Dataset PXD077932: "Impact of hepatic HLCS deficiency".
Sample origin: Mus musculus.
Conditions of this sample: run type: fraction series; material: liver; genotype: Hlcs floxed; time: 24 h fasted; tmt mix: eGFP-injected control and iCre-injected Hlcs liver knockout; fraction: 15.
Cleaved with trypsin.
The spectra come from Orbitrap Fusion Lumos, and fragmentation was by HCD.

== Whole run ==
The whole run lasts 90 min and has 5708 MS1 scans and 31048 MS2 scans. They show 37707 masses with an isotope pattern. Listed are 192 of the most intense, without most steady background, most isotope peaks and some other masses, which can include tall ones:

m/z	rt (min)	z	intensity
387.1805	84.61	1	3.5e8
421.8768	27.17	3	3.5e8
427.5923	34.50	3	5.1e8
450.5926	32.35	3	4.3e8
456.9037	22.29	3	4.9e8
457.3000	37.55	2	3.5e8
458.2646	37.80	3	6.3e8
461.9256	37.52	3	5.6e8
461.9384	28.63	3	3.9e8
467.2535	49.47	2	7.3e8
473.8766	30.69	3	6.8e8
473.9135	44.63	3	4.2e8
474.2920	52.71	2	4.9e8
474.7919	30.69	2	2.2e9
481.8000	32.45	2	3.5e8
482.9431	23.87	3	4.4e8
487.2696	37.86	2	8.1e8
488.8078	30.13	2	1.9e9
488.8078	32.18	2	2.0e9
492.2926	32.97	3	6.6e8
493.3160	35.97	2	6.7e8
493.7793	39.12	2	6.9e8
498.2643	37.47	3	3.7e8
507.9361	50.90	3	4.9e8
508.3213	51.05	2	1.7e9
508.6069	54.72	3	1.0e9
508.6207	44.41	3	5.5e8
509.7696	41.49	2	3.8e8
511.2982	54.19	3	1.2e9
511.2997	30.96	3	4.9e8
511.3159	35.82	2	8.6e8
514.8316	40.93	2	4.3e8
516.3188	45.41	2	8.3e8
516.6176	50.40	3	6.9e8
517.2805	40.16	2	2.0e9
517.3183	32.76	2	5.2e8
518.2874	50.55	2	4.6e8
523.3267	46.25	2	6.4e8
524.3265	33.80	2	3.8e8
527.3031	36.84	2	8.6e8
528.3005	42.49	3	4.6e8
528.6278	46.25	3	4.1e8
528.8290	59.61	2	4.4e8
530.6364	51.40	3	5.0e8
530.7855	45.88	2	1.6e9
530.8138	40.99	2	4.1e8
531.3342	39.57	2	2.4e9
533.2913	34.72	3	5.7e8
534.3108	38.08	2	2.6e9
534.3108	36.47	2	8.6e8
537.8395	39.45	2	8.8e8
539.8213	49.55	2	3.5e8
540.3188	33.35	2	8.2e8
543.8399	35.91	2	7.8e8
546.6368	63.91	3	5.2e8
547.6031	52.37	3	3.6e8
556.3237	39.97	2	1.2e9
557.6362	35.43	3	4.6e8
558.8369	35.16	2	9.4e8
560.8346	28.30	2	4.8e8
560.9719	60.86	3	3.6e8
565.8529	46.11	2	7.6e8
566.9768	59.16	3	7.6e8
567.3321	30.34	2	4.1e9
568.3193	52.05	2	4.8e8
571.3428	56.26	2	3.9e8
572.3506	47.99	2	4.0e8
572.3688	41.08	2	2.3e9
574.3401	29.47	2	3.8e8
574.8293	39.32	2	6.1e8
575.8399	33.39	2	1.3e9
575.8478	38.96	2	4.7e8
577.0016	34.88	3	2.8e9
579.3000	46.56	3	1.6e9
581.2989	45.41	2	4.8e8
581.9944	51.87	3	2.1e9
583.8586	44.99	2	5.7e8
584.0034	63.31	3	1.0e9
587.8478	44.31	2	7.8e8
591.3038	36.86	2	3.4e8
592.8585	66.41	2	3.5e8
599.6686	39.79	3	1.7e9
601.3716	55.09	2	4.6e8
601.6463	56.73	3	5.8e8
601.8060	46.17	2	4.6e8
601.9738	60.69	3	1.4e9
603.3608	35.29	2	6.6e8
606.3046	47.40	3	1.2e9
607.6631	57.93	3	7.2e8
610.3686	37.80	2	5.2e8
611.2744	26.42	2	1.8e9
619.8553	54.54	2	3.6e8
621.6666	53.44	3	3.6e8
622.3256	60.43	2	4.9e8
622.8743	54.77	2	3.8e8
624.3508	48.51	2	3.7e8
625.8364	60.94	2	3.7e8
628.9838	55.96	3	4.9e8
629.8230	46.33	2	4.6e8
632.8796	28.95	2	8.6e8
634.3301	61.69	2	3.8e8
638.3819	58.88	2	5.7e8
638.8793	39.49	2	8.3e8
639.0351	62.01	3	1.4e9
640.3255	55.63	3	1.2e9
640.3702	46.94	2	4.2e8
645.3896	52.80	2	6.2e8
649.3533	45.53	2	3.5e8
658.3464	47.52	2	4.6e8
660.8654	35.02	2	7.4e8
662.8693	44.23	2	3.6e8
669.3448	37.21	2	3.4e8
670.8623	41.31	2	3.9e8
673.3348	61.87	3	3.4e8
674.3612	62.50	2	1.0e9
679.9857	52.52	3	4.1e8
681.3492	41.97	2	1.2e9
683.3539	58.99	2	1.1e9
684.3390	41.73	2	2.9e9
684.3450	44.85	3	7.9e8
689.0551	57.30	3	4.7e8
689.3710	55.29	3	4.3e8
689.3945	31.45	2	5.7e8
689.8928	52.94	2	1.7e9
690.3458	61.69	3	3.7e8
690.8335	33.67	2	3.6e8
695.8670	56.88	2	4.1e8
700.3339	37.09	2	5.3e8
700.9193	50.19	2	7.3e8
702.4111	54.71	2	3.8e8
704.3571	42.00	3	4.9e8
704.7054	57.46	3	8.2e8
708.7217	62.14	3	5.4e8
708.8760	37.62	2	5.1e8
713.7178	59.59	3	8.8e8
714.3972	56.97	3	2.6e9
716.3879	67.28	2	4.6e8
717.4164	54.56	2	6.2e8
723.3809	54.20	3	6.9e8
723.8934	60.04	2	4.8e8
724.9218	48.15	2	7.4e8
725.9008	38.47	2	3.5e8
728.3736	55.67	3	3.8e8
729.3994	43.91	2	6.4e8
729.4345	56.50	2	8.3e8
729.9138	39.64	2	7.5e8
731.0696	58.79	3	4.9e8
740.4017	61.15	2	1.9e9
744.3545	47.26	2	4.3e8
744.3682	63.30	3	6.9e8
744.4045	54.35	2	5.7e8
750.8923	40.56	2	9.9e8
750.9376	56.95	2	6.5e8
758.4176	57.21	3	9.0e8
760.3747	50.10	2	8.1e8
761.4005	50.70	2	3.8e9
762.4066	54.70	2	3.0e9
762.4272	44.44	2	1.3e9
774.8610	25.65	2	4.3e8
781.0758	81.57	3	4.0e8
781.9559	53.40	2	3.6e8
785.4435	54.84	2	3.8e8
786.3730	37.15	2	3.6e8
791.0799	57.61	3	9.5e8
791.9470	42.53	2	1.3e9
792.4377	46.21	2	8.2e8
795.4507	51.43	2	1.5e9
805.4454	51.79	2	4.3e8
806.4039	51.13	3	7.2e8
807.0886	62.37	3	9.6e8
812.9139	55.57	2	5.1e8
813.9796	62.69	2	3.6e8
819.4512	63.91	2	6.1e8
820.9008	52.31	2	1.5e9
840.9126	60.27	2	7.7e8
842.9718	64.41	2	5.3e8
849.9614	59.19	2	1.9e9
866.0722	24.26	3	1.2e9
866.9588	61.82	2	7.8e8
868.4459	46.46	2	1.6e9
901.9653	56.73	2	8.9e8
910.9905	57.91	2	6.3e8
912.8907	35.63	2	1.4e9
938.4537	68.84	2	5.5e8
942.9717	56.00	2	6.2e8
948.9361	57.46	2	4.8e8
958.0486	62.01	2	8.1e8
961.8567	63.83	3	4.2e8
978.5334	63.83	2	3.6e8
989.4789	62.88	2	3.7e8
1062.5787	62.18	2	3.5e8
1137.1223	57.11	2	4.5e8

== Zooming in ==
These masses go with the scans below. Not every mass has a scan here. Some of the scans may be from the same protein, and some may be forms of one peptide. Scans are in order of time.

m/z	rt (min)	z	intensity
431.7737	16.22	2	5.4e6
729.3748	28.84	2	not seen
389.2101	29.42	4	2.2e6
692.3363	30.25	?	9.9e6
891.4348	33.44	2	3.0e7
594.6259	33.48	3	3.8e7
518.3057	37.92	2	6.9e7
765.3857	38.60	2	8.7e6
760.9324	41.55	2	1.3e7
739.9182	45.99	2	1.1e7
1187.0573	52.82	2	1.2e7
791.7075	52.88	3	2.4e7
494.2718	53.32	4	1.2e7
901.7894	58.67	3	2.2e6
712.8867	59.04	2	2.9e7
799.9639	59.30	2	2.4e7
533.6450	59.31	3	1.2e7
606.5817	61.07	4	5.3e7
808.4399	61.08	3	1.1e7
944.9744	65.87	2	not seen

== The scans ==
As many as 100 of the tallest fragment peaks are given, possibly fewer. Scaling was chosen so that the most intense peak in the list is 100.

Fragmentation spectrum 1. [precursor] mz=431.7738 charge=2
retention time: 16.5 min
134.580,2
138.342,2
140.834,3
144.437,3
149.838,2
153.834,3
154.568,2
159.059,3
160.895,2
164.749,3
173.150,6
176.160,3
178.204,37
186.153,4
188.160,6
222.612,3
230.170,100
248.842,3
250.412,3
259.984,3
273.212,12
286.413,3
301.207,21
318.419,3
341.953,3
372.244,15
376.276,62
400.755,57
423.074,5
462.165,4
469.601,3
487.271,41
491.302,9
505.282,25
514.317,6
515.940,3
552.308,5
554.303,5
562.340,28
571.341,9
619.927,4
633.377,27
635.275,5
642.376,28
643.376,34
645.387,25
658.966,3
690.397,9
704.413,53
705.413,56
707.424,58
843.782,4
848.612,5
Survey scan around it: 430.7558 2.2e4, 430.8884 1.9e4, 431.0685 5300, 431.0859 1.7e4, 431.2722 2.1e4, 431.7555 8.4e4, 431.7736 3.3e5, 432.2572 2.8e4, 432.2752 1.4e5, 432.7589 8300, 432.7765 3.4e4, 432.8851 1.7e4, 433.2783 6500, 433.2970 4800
Rank 1: unknown

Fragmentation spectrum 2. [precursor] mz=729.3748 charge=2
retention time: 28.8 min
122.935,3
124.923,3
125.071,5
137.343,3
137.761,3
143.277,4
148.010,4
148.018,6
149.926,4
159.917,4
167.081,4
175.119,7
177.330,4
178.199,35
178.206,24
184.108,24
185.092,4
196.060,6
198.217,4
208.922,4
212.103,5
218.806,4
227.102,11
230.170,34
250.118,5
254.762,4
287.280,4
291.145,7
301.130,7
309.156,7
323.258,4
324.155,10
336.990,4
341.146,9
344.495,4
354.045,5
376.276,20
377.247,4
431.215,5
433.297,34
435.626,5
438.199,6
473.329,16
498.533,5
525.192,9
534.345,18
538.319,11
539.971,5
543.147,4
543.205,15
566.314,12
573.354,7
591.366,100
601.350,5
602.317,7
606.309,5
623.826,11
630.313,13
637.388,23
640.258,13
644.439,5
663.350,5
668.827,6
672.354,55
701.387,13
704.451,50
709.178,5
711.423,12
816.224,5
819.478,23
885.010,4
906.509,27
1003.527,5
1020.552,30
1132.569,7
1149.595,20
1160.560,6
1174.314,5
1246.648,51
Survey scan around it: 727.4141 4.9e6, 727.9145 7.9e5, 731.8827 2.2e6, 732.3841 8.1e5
Rank 1: NPPENSDIGTGK[+229.1629]
Match probability: 99%
Other possibilities: nothing close
From: Eukaryotic translation initiation factor 5 (Eif5, P59325)
Peak assignments: 184.108 a2, 212.103 b2, 227.102 int. PE, 230.170 cleaved tag, 291.145 b3-H2O, 309.156 b3, 324.155 int. PPE, 341.146 int. PEN, 376.276 y1, 433.297 y2, 438.199 b4, 534.345 y3, 543.205 int. PENSD, 573.354 y4-H2O, 591.366 y4, 623.826 y10++, 640.258 int. PPENSD, 663.350 y11-H2O++, 672.354 y11++, 704.451 y5, 819.478 y6, 906.509 y7, 1003.527 y8-NH3, 1020.552 y8, 1132.569 y9-NH3, 1149.595 y9, 1246.648 y10

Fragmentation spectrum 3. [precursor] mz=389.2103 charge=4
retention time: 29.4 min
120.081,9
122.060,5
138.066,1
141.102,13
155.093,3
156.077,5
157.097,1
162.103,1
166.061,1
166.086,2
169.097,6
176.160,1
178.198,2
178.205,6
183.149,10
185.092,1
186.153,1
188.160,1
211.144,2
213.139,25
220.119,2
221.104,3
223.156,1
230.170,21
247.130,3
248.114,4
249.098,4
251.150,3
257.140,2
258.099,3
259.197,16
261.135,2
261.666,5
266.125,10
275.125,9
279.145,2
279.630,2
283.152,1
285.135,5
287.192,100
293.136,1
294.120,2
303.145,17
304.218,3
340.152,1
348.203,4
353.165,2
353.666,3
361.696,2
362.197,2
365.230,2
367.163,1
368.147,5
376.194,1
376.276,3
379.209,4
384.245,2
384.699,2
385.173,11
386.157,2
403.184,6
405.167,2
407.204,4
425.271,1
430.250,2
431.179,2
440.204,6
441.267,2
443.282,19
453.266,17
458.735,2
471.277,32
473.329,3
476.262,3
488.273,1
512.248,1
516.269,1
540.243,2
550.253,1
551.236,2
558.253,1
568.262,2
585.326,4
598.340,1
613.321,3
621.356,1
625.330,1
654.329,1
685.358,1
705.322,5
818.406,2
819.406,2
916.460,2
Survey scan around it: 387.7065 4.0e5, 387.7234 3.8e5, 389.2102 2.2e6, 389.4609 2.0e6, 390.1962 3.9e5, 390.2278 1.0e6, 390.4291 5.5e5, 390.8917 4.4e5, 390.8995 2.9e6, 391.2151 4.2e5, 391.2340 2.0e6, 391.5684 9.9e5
Rank 1: [+229.1629]-GPSPAPLHQHHF
Match probability: 99%
Other possibilities: nothing close
From: LIM domain-containing protein 1 (Limd1, Q9QXD8)
Peak assignments: 120.081 imm F, 141.102 int. PA-CO, 157.097 int. PS-CO, 166.086 y1, 169.097 int. PA, 183.149 int. PL-CO, 185.092 int. PS, 211.144 int. PL, 223.156 int. LH-CO, 230.170 cleaved tag, 247.130 int. HH-CO, 251.150 int. LH, 259.197 a1, 266.125 int. HQ, 275.125 int. HH, 285.135 y2-H2O, 287.192 b1, 303.145 y2, 348.203 int. PLH, 353.165 y5++, 379.209 int. LHQ, 384.245 b2, 403.184 int. HQH, 440.204 y3, 443.282 a3, 453.266 b3-H2O, 471.277 b3, 476.262 int. PLHQ, 516.269 int. LHQH, 540.243 int. HQHH, 550.253 y4-H2O, 551.236 y4-NH3, 568.262 y4, 613.321 int. PLHQH, 621.356 b5-H2O, 705.322 y5, 818.406 y6, 819.406 y6 13C

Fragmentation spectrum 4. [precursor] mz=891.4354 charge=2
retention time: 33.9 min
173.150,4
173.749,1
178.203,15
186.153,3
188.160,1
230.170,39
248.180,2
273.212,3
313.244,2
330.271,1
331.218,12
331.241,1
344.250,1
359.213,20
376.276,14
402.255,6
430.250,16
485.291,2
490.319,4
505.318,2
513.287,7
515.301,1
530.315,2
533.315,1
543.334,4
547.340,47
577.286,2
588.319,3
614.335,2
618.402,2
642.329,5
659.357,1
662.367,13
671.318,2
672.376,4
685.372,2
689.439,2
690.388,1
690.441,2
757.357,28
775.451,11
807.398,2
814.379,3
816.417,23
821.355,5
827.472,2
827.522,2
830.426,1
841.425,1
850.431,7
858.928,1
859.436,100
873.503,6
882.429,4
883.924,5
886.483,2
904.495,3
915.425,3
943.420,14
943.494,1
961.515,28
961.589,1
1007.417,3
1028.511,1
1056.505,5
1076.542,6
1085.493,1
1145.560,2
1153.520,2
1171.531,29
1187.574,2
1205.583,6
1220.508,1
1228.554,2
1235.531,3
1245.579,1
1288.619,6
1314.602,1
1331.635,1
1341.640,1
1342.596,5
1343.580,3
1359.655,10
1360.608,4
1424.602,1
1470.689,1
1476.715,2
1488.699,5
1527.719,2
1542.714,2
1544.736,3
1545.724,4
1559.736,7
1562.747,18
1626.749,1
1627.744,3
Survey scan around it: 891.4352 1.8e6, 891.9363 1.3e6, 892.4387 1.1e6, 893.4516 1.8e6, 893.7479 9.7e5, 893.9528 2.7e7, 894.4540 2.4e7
Rank 1: [+229.1629]-EAM[+15.9949]EDGEIDGNK[+229.1629]
Match probability: 99%
Other possibilities: nothing close
From: Nucleolin (Ncl, P09405)
Peak assignments: 230.170 cleaved tag, 331.218 a1, 359.213 b1, 376.276 y1, 402.255 a2, 430.250 b2, 490.319 y2, 513.287 b3-CH4SO, 530.315 y3-NH3, 547.340 y3, 577.286 b3, 642.329 b4-CH4SO, 662.367 y4, 757.357 b5-CH4SO, 775.451 y5, 814.379 b6-CH4SO, 821.355 b5, 859.436 precursor-CH4SO++, 882.429 precursor-H2O++, 886.483 y6-H2O, 904.495 y6, 943.420 b7-CH4SO, 961.515 y7, 1007.417 b7, 1056.505 b8-CH4SO, 1076.542 y8, 1171.531 b9-CH4SO, 1187.574 y9-H2O, 1205.583 y9, 1228.554 b10-CH4SO, 1235.531 b9, 1288.619 y10-CH4SO, 1342.596 b11-CH4SO, 1359.655 y11-CH4SO

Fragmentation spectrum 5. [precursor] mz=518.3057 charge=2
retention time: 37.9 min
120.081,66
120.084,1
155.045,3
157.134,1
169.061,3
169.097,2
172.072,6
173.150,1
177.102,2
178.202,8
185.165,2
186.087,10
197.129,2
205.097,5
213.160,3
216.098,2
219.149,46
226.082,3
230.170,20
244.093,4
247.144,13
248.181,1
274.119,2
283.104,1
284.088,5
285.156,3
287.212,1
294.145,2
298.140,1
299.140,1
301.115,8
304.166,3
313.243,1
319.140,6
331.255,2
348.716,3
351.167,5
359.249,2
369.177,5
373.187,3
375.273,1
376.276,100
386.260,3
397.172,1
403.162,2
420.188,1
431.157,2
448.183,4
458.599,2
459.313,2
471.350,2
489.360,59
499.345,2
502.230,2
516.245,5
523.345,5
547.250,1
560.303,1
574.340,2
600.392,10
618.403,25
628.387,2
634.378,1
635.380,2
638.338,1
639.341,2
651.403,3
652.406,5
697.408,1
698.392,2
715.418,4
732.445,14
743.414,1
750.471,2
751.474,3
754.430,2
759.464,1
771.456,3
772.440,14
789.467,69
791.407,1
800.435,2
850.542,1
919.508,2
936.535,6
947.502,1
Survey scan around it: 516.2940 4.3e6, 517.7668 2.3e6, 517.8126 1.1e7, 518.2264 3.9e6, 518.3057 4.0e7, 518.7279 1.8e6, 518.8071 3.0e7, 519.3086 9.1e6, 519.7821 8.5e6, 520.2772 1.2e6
Rank 1: VFGNEIK[+229.1629]
Match probability: 99%
Other possibilities: nothing close
From: Nucleolin (Ncl, P09405)
Peak assignments: 120.081 imm F, 172.072 int. GN, 177.102 int. FG-CO, 205.097 int. FG, 216.098 int. NE-CO, 219.149 a2, 226.082 int. NE-H2O, 230.170 cleaved tag, 244.093 int. NE, 247.144 b2, 283.104 int. GNE-H2O, 301.115 int. GNE, 304.166 b3, 319.140 int. FGN, 359.249 y1-NH3, 376.276 y1, 448.183 int. FGNE, 471.350 y2-H2O, 489.360 y2, 547.250 b5, 600.392 y3-H2O, 618.403 y3, 715.418 y4-NH3, 732.445 y4, 771.456 y5-H2O, 772.440 y5-NH3, 789.467 y5, 919.508 y6-NH3, 936.535 y6

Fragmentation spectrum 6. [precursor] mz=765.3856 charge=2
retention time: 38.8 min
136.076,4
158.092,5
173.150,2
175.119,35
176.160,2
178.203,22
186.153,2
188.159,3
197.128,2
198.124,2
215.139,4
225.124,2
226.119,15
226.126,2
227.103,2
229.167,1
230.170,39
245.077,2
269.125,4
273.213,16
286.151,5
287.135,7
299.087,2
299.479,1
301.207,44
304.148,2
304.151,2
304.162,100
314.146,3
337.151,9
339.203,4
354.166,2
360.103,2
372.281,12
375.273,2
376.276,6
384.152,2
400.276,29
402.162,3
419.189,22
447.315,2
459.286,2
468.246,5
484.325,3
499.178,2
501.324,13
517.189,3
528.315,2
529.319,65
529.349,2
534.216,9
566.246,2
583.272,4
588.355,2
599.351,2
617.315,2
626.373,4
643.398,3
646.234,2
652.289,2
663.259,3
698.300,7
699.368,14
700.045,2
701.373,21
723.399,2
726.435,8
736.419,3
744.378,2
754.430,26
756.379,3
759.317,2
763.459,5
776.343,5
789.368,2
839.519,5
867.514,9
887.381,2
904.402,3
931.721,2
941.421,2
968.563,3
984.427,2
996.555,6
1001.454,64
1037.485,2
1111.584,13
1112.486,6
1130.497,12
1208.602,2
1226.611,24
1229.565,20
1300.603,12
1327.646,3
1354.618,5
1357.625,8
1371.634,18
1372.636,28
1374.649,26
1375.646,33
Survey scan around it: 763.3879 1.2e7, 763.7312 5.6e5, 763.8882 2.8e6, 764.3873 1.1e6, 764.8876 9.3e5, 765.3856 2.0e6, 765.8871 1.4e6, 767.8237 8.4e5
Rank 1: [+229.1629]-AVEPQLEDDER
Match probability: 99%
Other possibilities: nothing close
From: Phospholipid transfer protein (Pltp, P55065)
Peak assignments: 158.092 y1-NH3, 175.119 y1, 198.124 int. PQ-CO, 226.119 int. PQ, 227.103 int. EP, 230.170 cleaved tag, 245.077 int. ED, 273.213 a1, 286.151 y2-H2O, 287.135 y2-NH3, 301.207 b1, 304.162 y2, 339.203 int. PQL, 360.103 int. EDD, 372.281 a2, 400.276 b2, 402.162 y3-NH3, 419.189 y3, 468.246 int. EPQL, 501.324 a3, 517.189 y4-NH3, 529.319 b3, 534.216 y4, 583.272 int. PQLED, 626.373 b4, 646.234 y5-NH3, 663.259 y5, 698.300 int. PQLEDD, 726.435 a5, 736.419 b5-H2O, 754.430 b5, 756.379 precursor-H2O++, 759.317 y6-NH3, 776.343 y6, 839.519 a6, 867.514 b6, 887.381 y7-NH3, 904.402 y7, 968.563 a7, 984.427 y8-NH3, 996.555 b7, 1001.454 y8, 1111.584 b8, 1112.486 y9-H2O, 1130.497 y9, 1208.602 b9-H2O, 1226.611 b9, 1229.565 y10

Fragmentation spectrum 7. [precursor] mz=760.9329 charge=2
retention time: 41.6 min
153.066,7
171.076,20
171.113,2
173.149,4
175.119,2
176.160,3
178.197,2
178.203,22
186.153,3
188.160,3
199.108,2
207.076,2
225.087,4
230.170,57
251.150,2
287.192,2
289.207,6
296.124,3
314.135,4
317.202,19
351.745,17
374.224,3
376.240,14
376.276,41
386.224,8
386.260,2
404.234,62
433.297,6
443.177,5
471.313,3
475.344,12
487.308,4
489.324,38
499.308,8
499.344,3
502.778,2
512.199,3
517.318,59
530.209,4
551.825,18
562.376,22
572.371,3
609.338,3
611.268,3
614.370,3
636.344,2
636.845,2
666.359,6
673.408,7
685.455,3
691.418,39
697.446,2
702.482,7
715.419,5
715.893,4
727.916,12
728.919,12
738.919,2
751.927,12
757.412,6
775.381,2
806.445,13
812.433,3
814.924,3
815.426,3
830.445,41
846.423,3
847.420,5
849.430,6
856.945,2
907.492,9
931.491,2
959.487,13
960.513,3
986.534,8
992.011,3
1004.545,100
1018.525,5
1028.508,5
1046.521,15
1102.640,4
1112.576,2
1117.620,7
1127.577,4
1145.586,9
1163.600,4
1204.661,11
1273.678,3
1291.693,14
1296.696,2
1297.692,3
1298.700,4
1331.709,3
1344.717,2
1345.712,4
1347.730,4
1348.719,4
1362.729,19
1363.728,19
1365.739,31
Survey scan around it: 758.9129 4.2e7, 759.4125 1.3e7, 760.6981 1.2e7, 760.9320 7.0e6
Rank 1: [+229.1629]-SSLPTDESVK[+229.1629]
Match probability: 99%
Other possibilities: nothing close
From: Protein sel-1 homolog 1 (Sel1l, Q9Z2G6)
Peak assignments: 171.113 int. PT-CO, 199.108 int. PT, 230.170 cleaved tag, 289.207 a1, 296.124 int. PTD-H2O, 314.135 int. PTD, 317.202 b1, 376.240 a2, 376.276 y1, 386.224 b2-H2O, 404.234 b2, 443.177 int. PTDE, 475.344 y2, 489.324 a3, 499.308 b3-H2O, 502.778 y7++, 517.318 b3, 530.209 int. PTDES, 562.376 y3, 614.370 b4, 673.408 y4-H2O, 691.418 y4, 715.419 b5, 751.927 precursor-H2O++, 806.445 y5, 812.433 b6-H2O, 830.445 b6, 907.492 y6, 931.491 a7, 959.487 b7, 986.534 y7-H2O, 1004.545 y7, 1018.525 a8, 1028.508 b8-H2O, 1046.521 b8, 1117.620 y8, 1127.577 b9-H2O, 1145.586 b9, 1204.661 y9

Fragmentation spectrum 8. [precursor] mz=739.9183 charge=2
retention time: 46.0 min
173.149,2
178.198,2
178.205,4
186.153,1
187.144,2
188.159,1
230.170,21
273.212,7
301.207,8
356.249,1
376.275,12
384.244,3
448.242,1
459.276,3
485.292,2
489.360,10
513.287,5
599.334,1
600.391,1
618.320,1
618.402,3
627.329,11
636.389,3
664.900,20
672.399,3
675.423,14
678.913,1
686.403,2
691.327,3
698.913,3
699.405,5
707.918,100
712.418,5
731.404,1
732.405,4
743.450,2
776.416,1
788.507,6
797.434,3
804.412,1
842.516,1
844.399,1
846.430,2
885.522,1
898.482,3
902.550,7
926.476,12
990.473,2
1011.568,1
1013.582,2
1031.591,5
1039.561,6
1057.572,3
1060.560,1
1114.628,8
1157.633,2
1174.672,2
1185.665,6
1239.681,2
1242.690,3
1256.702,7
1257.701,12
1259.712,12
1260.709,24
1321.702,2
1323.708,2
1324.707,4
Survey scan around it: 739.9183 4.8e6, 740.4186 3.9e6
Rank 1: [+229.1629]-AM[+15.9949]ENIGELK[+229.1629]
Match probability: 99%
Other possibilities: nothing close
From: Probable ATP-dependent RNA helicase DDX46 (Ddx46, Q569Z5)
Peak assignments: 230.170 cleaved tag, 273.212 a1, 301.207 b1, 376.275 y1, 384.244 b2-CH4SO, 448.242 b2, 489.360 y2, 513.287 b3-CH4SO, 600.391 y3-H2O, 618.402 y3, 627.329 b4-CH4SO, 675.423 y4, 691.327 b4, 707.918 precursor-CH4SO++, 731.404 precursor-NH3++, 776.416 a5, 788.507 y5, 797.434 b6-CH4SO, 804.412 b5, 844.399 b6-NH3, 885.522 y6-NH3, 902.550 y6, 926.476 b7-CH4SO, 990.473 b7, 1013.582 y7-H2O, 1031.591 y7, 1039.561 b8-CH4SO, 1114.628 y8-CH4SO

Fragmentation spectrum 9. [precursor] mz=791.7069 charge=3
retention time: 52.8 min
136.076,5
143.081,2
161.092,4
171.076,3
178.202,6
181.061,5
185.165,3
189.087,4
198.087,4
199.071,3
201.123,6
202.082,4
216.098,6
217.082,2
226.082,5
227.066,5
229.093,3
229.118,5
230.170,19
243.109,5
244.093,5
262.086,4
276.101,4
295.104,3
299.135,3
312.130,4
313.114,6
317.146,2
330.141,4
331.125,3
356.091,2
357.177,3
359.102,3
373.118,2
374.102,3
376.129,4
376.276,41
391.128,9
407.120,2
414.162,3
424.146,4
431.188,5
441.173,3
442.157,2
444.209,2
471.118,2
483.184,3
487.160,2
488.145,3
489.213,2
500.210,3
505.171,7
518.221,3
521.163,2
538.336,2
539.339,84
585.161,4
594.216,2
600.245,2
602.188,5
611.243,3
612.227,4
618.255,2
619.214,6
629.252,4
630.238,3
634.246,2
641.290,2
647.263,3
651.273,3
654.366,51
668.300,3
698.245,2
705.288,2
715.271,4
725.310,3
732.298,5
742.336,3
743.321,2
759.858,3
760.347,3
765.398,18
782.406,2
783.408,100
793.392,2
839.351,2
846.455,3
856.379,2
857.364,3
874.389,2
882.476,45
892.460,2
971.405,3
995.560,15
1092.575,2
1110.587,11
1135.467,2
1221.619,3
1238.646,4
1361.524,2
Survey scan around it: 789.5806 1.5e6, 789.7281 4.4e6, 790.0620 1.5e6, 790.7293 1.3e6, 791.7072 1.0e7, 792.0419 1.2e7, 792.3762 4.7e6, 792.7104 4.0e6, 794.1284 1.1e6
Rank 1: TSQNSELNNM[+15.9949]QDLVEDYK[+229.1629]
Match probability: 99%
Other possibilities: nothing close
From: Keratin, type II cytoskeletal 2 epidermal (KRT2, P35908, Homo sapiens) (or a close relative), a common contaminant
Peak assignments: 136.076 imm Y, 161.092 a2, 171.076 b2-H2O, 189.087 b2, 198.087 int. SQ-H2O, 199.071 int. SE-H2O, 201.123 int. DL-CO, 202.082 int. NS, 216.098 int. SQ, 217.082 int. SE, 229.093 int. NN, 229.118 int. DL, 230.170 cleaved tag, 243.109 int. QN, 244.093 int. QD, 262.086 int. NM[+15.9949], 276.101 int. M[+15.9949]Q, 299.135 b3-H2O, 312.130 int. SQN-H2O, 313.114 int. NSE-H2O, 317.146 b3, 330.141 int. SQN, 331.125 int. NSE, 357.177 int. ELN, 376.129 int. NNM[+15.9949], 376.276 y1, 391.128 int. M[+15.9949]QD, 414.162 b4-NH3, 431.188 b4, 444.209 int. NSEL, 489.213 int. LNNM[+15.9949], 500.210 b5-H2O, 505.171 int. NM[+15.9949]QD, 518.221 b5, 539.339 y2, 629.252 b6-H2O, 630.238 b6-NH3, 647.263 b6, 654.366 y3, 742.336 b7-H2O, 743.321 b7-NH3, 760.347 b7, 765.398 y4-H2O, 783.408 y4, 856.379 b8-H2O, 857.364 b8-NH3, 874.389 b8, 882.476 y5, 971.405 b9-NH3, 995.560 y6, 1092.575 y7-H2O, 1110.587 y7, 1135.467 b10, 1221.619 y8-NH3, 1238.646 y8, 1361.524 b12-NH3

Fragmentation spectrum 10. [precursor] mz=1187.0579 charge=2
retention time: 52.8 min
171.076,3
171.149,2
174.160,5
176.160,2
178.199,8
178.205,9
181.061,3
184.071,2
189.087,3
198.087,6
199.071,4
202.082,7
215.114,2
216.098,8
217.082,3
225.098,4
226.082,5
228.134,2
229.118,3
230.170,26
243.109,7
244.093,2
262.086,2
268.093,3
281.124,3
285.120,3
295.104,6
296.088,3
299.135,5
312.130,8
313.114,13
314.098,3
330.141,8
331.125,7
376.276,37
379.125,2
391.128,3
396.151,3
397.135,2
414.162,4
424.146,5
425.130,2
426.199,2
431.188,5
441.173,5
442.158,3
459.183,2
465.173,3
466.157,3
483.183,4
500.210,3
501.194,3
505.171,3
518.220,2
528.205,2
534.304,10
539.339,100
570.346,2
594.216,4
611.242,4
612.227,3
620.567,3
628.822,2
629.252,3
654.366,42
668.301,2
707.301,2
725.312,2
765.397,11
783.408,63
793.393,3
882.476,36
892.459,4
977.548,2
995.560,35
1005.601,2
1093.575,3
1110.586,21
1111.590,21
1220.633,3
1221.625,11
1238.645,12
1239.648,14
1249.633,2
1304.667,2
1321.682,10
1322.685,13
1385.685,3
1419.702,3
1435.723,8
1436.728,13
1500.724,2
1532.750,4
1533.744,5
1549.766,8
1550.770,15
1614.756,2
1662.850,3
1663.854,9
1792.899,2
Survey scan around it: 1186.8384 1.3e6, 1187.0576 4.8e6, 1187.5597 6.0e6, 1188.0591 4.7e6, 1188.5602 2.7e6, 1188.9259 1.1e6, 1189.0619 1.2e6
The same neutral mass as scan 9, in a different charge state and at about the same time. Shared peaks include scan 9's y1, y2, y3, y4, y5, y6, y7 and y8.
Rank 1: TSQNSELNNM[+15.9949]QDLVEDYK[+229.1629]
Match probability: 99%
Other possibilities: nothing close
From: Keratin, type II cytoskeletal 2 epidermal (KRT2, P35908, Homo sapiens) (or a close relative), a common contaminant
Peak assignments: 171.076 b2-H2O, 184.071 int. NS-H2O, 189.087 b2, 198.087 int. SQ-H2O, 199.071 int. SE-H2O, 202.082 int. NS, 215.114 int. QN-CO, 216.098 int. SQ, 217.082 int. SE, 228.134 int. LN, 229.118 int. DL, 230.170 cleaved tag, 243.109 int. QN, 244.093 int. QD, 262.086 int. NM[+15.9949], 299.135 b3-H2O, 312.130 int. SQN-H2O, 313.114 int. NSE-H2O, 330.141 int. SQN, 331.125 int. NSE, 376.276 y1, 391.128 int. M[+15.9949]QD, 414.162 b4-NH3, 431.188 b4, 459.183 int. QNSE, 500.210 b5-H2O, 501.194 b5-NH3, 505.171 int. NM[+15.9949]QD, 518.220 b5, 539.339 y2, 629.252 b6-H2O, 654.366 y3, 765.397 y4-H2O, 783.408 y4, 882.476 y5, 977.548 y6-H2O, 995.560 y6, 1110.586 y7, 1111.590 y7 13C, 1220.633 y8-H2O, 1221.625 y8-NH3, 1238.645 y8, 1239.648 y8 13C, 1321.682 y9-CH4SO, 1322.685 y9-CH4SO 13C, 1385.685 y9, 1435.723 y10-CH4SO, 1436.728 y10-CH4SO 13C, 1549.766 y11-CH4SO, 1662.850 y12-CH4SO

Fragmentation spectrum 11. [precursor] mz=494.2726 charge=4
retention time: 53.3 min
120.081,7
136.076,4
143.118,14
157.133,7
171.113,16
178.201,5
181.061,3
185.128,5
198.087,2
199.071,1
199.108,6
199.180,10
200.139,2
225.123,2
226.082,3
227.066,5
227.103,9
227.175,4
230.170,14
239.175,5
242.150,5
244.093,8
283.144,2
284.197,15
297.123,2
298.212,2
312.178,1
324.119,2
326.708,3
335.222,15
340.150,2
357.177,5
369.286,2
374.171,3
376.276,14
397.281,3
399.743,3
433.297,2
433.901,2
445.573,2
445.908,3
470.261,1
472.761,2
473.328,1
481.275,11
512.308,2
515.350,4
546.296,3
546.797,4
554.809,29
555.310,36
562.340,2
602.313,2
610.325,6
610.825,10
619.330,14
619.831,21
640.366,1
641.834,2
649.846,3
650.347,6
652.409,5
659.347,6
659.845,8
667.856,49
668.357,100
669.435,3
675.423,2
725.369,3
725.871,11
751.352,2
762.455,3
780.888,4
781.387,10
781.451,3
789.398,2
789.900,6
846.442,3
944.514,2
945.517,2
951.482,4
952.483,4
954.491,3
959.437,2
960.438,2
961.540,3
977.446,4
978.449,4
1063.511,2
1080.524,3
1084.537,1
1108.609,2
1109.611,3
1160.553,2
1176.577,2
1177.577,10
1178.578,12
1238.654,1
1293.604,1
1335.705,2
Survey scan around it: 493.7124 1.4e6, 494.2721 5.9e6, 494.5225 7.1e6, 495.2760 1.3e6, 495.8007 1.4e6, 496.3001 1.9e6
Rank 1: VALLQDPEFYEHRK[+229.1629]
Match probability: 99%
Other possibilities: nothing close
From: Bifunctional 3'-phosphoadenosine 5'-phosphosulfate synthase 2 (Papss2, O88428)
Peak assignments: 120.081 imm F, 136.076 imm Y, 143.118 a2, 171.113 b2, 230.170 cleaved tag, 284.197 b3, 298.212 int. ALL, 326.708 y3-NH3++, 335.222 y3++, 357.177 int. LQD, 369.286 a4, 374.171 int. PEF, 376.276 y1, 397.281 b4, 399.743 y4++, 445.573 y8+++, 470.261 int. LLQD, 472.761 y5-NH3++, 481.275 y5++, 515.350 y2-NH3, 546.296 y6-NH3++, 546.797 y6-NH3++ 13C, 554.809 y6++, 555.310 y6++ 13C, 610.325 y7-H2O++, 619.330 y7++, 619.831 y7++ 13C, 640.366 b6, 652.409 y3-NH3, 659.347 y8-NH3++, 659.845 y8-NH3++ 13C, 667.856 y8++, 669.435 y3, 725.369 y9++, 780.888 y10-NH3++, 781.451 y4-NH3, 789.398 y10++, 944.514 y5-NH3, 945.517 y5-NH3 13C, 961.540 y5, 1108.609 y6

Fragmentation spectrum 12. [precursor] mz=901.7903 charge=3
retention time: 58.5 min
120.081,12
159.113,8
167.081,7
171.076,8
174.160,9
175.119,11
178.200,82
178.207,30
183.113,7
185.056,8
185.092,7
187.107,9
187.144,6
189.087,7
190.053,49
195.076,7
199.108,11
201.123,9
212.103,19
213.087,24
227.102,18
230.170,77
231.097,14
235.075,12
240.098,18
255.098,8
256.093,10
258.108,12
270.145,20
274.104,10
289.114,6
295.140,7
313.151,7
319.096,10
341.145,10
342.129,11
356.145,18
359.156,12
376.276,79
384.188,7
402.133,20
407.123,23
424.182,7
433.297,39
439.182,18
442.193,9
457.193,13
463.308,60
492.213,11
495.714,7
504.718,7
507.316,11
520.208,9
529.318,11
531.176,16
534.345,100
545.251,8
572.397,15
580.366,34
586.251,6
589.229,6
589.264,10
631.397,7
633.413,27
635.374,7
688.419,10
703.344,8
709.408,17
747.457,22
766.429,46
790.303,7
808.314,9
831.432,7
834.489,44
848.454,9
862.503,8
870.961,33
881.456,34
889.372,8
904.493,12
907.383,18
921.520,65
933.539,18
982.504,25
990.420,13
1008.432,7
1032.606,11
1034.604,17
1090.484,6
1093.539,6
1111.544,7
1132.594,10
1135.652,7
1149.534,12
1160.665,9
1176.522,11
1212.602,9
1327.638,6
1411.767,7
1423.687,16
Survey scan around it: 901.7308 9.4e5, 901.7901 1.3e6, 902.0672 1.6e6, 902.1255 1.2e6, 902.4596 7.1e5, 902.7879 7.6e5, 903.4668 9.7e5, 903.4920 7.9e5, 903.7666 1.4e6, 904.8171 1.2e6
Rank 1: M[+15.9949]SGDLSSNVTVSVTSSTISSNVASK[+229.1629]
Match probability: 99%
Other possibilities: nothing close
From: Keratin, type II cytoskeletal 2 epidermal (KRT2, P35908, Homo sapiens) (or a close relative), a common contaminant
Peak assignments: 171.076 b2-CH4SO, 230.170 cleaved tag, 235.075 b2, 289.114 int. SSN, 376.276 y1, 407.123 b4, 463.308 y2, 492.213 a5, 520.208 b5, 534.345 y3, 589.229 b6-H2O, 633.413 y4, 747.457 y5, 790.303 b8-H2O, 808.314 b8, 834.489 y6, 889.372 b9-H2O, 904.493 y7-NH3, 907.383 b9, 921.520 y7, 990.420 b10-H2O, 1008.432 b10, 1034.604 y8, 1135.652 y9, 1176.522 b12-H2O

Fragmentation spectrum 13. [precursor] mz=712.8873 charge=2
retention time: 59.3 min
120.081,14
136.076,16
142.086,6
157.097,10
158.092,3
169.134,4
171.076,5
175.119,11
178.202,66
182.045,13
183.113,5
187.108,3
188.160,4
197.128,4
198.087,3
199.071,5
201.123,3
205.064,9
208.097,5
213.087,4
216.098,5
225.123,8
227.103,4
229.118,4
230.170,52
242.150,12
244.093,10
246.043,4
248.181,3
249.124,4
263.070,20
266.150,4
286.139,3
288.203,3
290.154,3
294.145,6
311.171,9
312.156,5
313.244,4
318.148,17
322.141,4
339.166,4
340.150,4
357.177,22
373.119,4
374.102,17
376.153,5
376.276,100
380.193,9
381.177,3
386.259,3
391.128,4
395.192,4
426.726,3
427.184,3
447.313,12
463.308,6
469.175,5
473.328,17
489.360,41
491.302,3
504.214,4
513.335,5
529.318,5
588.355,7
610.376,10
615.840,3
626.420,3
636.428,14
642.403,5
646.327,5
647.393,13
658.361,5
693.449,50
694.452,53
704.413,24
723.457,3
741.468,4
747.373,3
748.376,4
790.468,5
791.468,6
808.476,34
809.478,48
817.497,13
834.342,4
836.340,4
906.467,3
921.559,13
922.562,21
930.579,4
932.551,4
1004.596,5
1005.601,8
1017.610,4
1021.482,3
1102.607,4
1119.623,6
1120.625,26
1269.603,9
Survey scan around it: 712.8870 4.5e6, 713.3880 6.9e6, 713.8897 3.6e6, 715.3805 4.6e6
Rank 1: LQDM[+15.9949]LDGFIK[+229.1629]
Match probability: 99%
Other possibilities: nothing close
From: Eukaryotic translation initiation factor 5 (Eif5, P59325)
Peak assignments: 120.081 imm F, 225.123 b2-NH3, 230.170 cleaved tag, 242.150 b2, 286.139 int. LDG, 339.166 b3-H2O, 340.150 b3-NH3, 357.177 b3, 376.153 int. DM[+15.9949]L, 376.276 y1, 391.128 int. QDM[+15.9949], 489.360 y2, 504.214 b4, 636.428 y3, 693.449 y4, 790.468 y5-H2O, 808.476 y5, 921.559 y6, 1004.596 y7-CH4SO, 1119.623 y8-CH4SO

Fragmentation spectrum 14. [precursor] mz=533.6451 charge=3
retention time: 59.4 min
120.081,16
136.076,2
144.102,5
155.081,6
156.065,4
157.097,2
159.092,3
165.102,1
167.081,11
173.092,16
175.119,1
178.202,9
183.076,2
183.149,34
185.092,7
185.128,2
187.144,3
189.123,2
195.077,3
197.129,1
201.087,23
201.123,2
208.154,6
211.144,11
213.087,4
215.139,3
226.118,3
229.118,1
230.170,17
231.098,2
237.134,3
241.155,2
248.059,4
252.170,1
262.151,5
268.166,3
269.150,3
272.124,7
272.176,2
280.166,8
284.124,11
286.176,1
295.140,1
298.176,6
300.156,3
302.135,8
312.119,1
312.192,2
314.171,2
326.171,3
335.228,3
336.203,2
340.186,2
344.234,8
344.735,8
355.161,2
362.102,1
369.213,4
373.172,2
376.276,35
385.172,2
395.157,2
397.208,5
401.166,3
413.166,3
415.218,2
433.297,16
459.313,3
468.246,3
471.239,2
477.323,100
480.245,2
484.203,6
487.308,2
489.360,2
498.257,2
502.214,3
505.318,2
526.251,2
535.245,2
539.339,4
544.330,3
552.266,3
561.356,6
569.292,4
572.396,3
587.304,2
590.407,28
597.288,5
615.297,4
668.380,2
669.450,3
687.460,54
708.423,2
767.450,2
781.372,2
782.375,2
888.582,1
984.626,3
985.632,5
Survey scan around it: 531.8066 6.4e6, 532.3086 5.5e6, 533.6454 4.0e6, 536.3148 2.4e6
Rank 1: AEAETLPSLPITK[+229.1629]
Match probability: 99%
Other possibilities: nothing close
From: Bifunctional 3'-phosphoadenosine 5'-phosphosulfate synthase 2 (Papss2, O88428)
Peak assignments: 157.097 int. PS-CO, 167.081 int. PS-H2O, 173.092 a2, 183.076 b2-H2O, 183.149 int. LP-CO, 185.092 int. PS, 187.144 int. TL-CO, 197.129 int. TL-H2O, 201.087 b2, 201.123 int. SL, 211.144 int. LP, 213.087 int. ET-H2O, 215.139 int. TL, 230.170 cleaved tag, 231.098 int. ET, 272.124 b3, 280.166 int. LPS-H2O, 284.124 int. AET-H2O, 298.176 int. LPS, 302.135 int. AET, 312.192 int. TLP, 335.228 y4-H2O++, 344.234 y4++, 373.172 a4, 376.276 y1, 401.166 b4, 415.218 int. AETL, 459.313 y2-H2O, 477.323 y2, 484.203 b5-H2O, 502.214 b5, 572.396 y3-H2O, 587.304 a6, 590.407 y3, 597.288 b6-H2O, 615.297 b6, 669.450 y4-H2O, 687.460 y4, 781.372 b8-H2O, 984.626 y7

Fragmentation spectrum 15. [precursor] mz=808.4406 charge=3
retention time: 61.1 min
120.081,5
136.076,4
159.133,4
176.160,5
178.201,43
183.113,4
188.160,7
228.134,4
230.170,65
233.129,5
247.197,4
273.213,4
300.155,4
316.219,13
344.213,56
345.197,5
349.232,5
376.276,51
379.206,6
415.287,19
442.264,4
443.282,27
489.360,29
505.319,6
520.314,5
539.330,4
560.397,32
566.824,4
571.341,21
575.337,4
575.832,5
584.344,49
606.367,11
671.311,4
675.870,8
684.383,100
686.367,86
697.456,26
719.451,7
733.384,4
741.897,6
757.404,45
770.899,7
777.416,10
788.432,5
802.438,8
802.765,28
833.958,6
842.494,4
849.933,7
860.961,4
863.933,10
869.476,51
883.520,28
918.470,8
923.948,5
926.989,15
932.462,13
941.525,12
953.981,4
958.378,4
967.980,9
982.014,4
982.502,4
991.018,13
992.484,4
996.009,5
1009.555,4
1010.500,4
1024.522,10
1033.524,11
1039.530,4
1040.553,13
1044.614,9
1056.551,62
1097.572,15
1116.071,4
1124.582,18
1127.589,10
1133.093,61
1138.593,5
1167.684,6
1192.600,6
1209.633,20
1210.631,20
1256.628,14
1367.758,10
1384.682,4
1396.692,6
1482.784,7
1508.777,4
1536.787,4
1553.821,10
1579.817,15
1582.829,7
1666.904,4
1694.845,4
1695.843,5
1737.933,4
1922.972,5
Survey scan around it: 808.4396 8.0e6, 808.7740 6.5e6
Rank 1: [+229.1629]-NVQDAIADAEQRGEHALK[+229.1629]
Match probability: 99%
Other possibilities: nothing close
From: Keratin, type II cytoskeletal 2 epidermal (KRT2, P35908, Homo sapiens) (or a close relative), a common contaminant
Peak assignments: 228.134 int. VQ, 230.170 cleaved tag, 300.155 int. DAI, 316.219 a1, 344.213 b1, 349.232 y4++, 376.276 y1, 415.287 a2, 442.264 y6++, 443.282 b2, 489.360 y2, 520.314 y7++, 560.397 y3, 571.341 b3, 575.337 y8-H2O++, 575.832 y8-NH3++, 584.344 y8++, 675.870 y10-NH3++, 684.383 y10++, 686.367 b4, 697.456 y4, 733.384 y11-NH3++, 741.897 y11++, 757.404 b5, 770.899 b12++, 777.416 y12++, 802.438 precursor-H2O+++, 802.765 precursor-NH3+++, 833.958 y13++, 860.961 y14-NH3++, 863.933 b14++, 869.476 y14++, 883.520 y6, 918.470 y15-NH3++, 923.948 b15-NH3++, 926.989 y15++, 932.462 b15++, 941.525 b7, 967.980 b16++, 982.014 y16-H2O++, 982.502 y16-NH3++, 991.018 y16++, 1024.522 b17++, 1039.530 b8-NH3, 1040.553 y17++, 1056.551 b8, 1127.589 b9, 1167.684 y8, 1256.628 b10, 1367.758 y10, 1384.682 b11, 1482.784 y11, 1536.787 y12-NH3, 1553.821 y12, 1579.817 b13-H2O, 1666.904 y13, 1737.933 y14

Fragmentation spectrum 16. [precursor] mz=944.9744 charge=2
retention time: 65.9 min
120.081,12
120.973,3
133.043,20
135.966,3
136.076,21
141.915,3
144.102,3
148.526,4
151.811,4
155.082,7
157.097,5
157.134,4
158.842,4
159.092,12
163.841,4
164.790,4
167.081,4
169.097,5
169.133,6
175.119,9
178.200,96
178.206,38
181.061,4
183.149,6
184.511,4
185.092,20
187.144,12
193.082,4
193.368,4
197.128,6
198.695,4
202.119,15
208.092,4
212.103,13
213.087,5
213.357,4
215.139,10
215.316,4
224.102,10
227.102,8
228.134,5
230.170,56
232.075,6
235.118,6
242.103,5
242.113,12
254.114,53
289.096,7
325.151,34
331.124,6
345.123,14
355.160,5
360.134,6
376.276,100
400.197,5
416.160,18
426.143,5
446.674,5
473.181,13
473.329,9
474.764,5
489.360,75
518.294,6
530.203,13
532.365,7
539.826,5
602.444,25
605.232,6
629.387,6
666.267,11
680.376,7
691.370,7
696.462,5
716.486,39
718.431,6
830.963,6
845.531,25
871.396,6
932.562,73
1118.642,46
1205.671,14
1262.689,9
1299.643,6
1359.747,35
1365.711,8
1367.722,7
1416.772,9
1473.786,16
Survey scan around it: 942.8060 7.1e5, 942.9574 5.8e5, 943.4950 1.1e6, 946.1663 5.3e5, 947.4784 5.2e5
Rank 1: [+42.0106]-AAC[+57.0215]AGGPGSWSENILK[+229.1629]
Match probability: 99%
Other possibilities: nothing close
From: Protein FAM151B (Fam151b, D3YUE4)
Peak assignments: 133.043 imm C(cam), 155.082 int. GP, 157.097 a2, 159.092 imm W, 167.081 b2-H2O, 185.092 b2, 212.103 int. GGP, 224.102 int. PGS-H2O, 228.134 int. NI, 230.170 cleaved tag, 232.075 int. AC[+57.0215], 242.113 int. PGS, 289.096 int. C[+57.0215]AG, 331.124 int. SEN, 345.123 b3, 360.134 int. AC[+57.0215]AG, 376.276 y1, 416.160 b4, 473.181 b5, 489.360 y2, 530.203 b6, 602.444 y3, 666.267 b8-H2O, 680.376 y10++, 716.486 y4, 845.531 y5, 932.562 y6, 1118.642 y7, 1205.671 y8, 1262.689 y9, 1359.747 y10, 1416.772 y11, 1473.786 y12

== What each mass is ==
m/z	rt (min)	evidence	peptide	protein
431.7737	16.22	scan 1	unassigned	-
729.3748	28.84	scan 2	NPPENSDIGTGK[+229.1629]	Eif5
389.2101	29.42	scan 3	[+229.1629]-GPSPAPLHQHHF	Limd1
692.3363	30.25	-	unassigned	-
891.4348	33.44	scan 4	[+229.1629]-EAM[+15.9949]EDGEIDGNK[+229.1629]	Ncl
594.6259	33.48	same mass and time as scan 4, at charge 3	[+229.1629]-EAM[+15.9949]EDGEIDGNK[+229.1629]	Ncl
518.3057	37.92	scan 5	VFGNEIK[+229.1629]	Ncl
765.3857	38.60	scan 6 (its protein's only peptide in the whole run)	[+229.1629]-AVEPQLEDDER	Pltp (rests on one peptide)
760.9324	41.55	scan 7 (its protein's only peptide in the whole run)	[+229.1629]-SSLPTDESVK[+229.1629]	Sel1l (rests on one peptide)
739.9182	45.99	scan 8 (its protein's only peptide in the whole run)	[+229.1629]-AM[+15.9949]ENIGELK[+229.1629]	Ddx46 (rests on one peptide)
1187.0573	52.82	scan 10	TSQNSELNNM[+15.9949]QDLVEDYK[+229.1629]	KRT2 of Homo sapiens (or a close relative), a contaminant
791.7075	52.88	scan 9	TSQNSELNNM[+15.9949]QDLVEDYK[+229.1629]	KRT2 of Homo sapiens (or a close relative), a contaminant
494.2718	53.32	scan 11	VALLQDPEFYEHRK[+229.1629]	Papss2
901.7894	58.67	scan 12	M[+15.9949]SGDLSSNVTVSVTSSTISSNVASK[+229.1629]	KRT2 of Homo sapiens (or a close relative), a contaminant
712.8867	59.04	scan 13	LQDM[+15.9949]LDGFIK[+229.1629]	Eif5
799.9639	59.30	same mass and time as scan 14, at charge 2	AEAETLPSLPITK[+229.1629]	Papss2
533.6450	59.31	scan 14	AEAETLPSLPITK[+229.1629]	Papss2
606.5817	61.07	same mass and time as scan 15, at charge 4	[+229.1629]-NVQDAIADAEQRGEHALK[+229.1629]	KRT2 of Homo sapiens (or a close relative), a contaminant
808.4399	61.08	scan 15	[+229.1629]-NVQDAIADAEQRGEHALK[+229.1629]	KRT2 of Homo sapiens (or a close relative), a contaminant
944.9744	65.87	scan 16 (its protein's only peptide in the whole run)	[+42.0106]-AAC[+57.0215]AGGPGSWSENILK[+229.1629]	Fam151b (rests on one peptide)

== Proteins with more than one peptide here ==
- Scans 2 and 13: 2 peptides of Eukaryotic translation initiation factor 5 (Eif5, P59325). These scans cover residues 85-94 and 144-155 of its 429 residues.
- Scans 4 and 5: 2 peptides of Nucleolin (Ncl, P09405). These scans cover residues 373-379 and 625-636 of its 707 residues.
- Scans 9, 10, 12 and 15: 3 peptides of Keratin, type II cytoskeletal 2 epidermal (KRT2, P35908, Homo sapiens), a common contaminant. These scans cover residues 248-265, 419-436 and 491-515 of its 639 residues.
- Scans 11 and 14: 2 peptides of Bifunctional 3'-phosphoadenosine 5'-phosphosulfate synthase 2 (Papss2, O88428). These scans cover residues 240-252 and 331-344 of its 621 residues.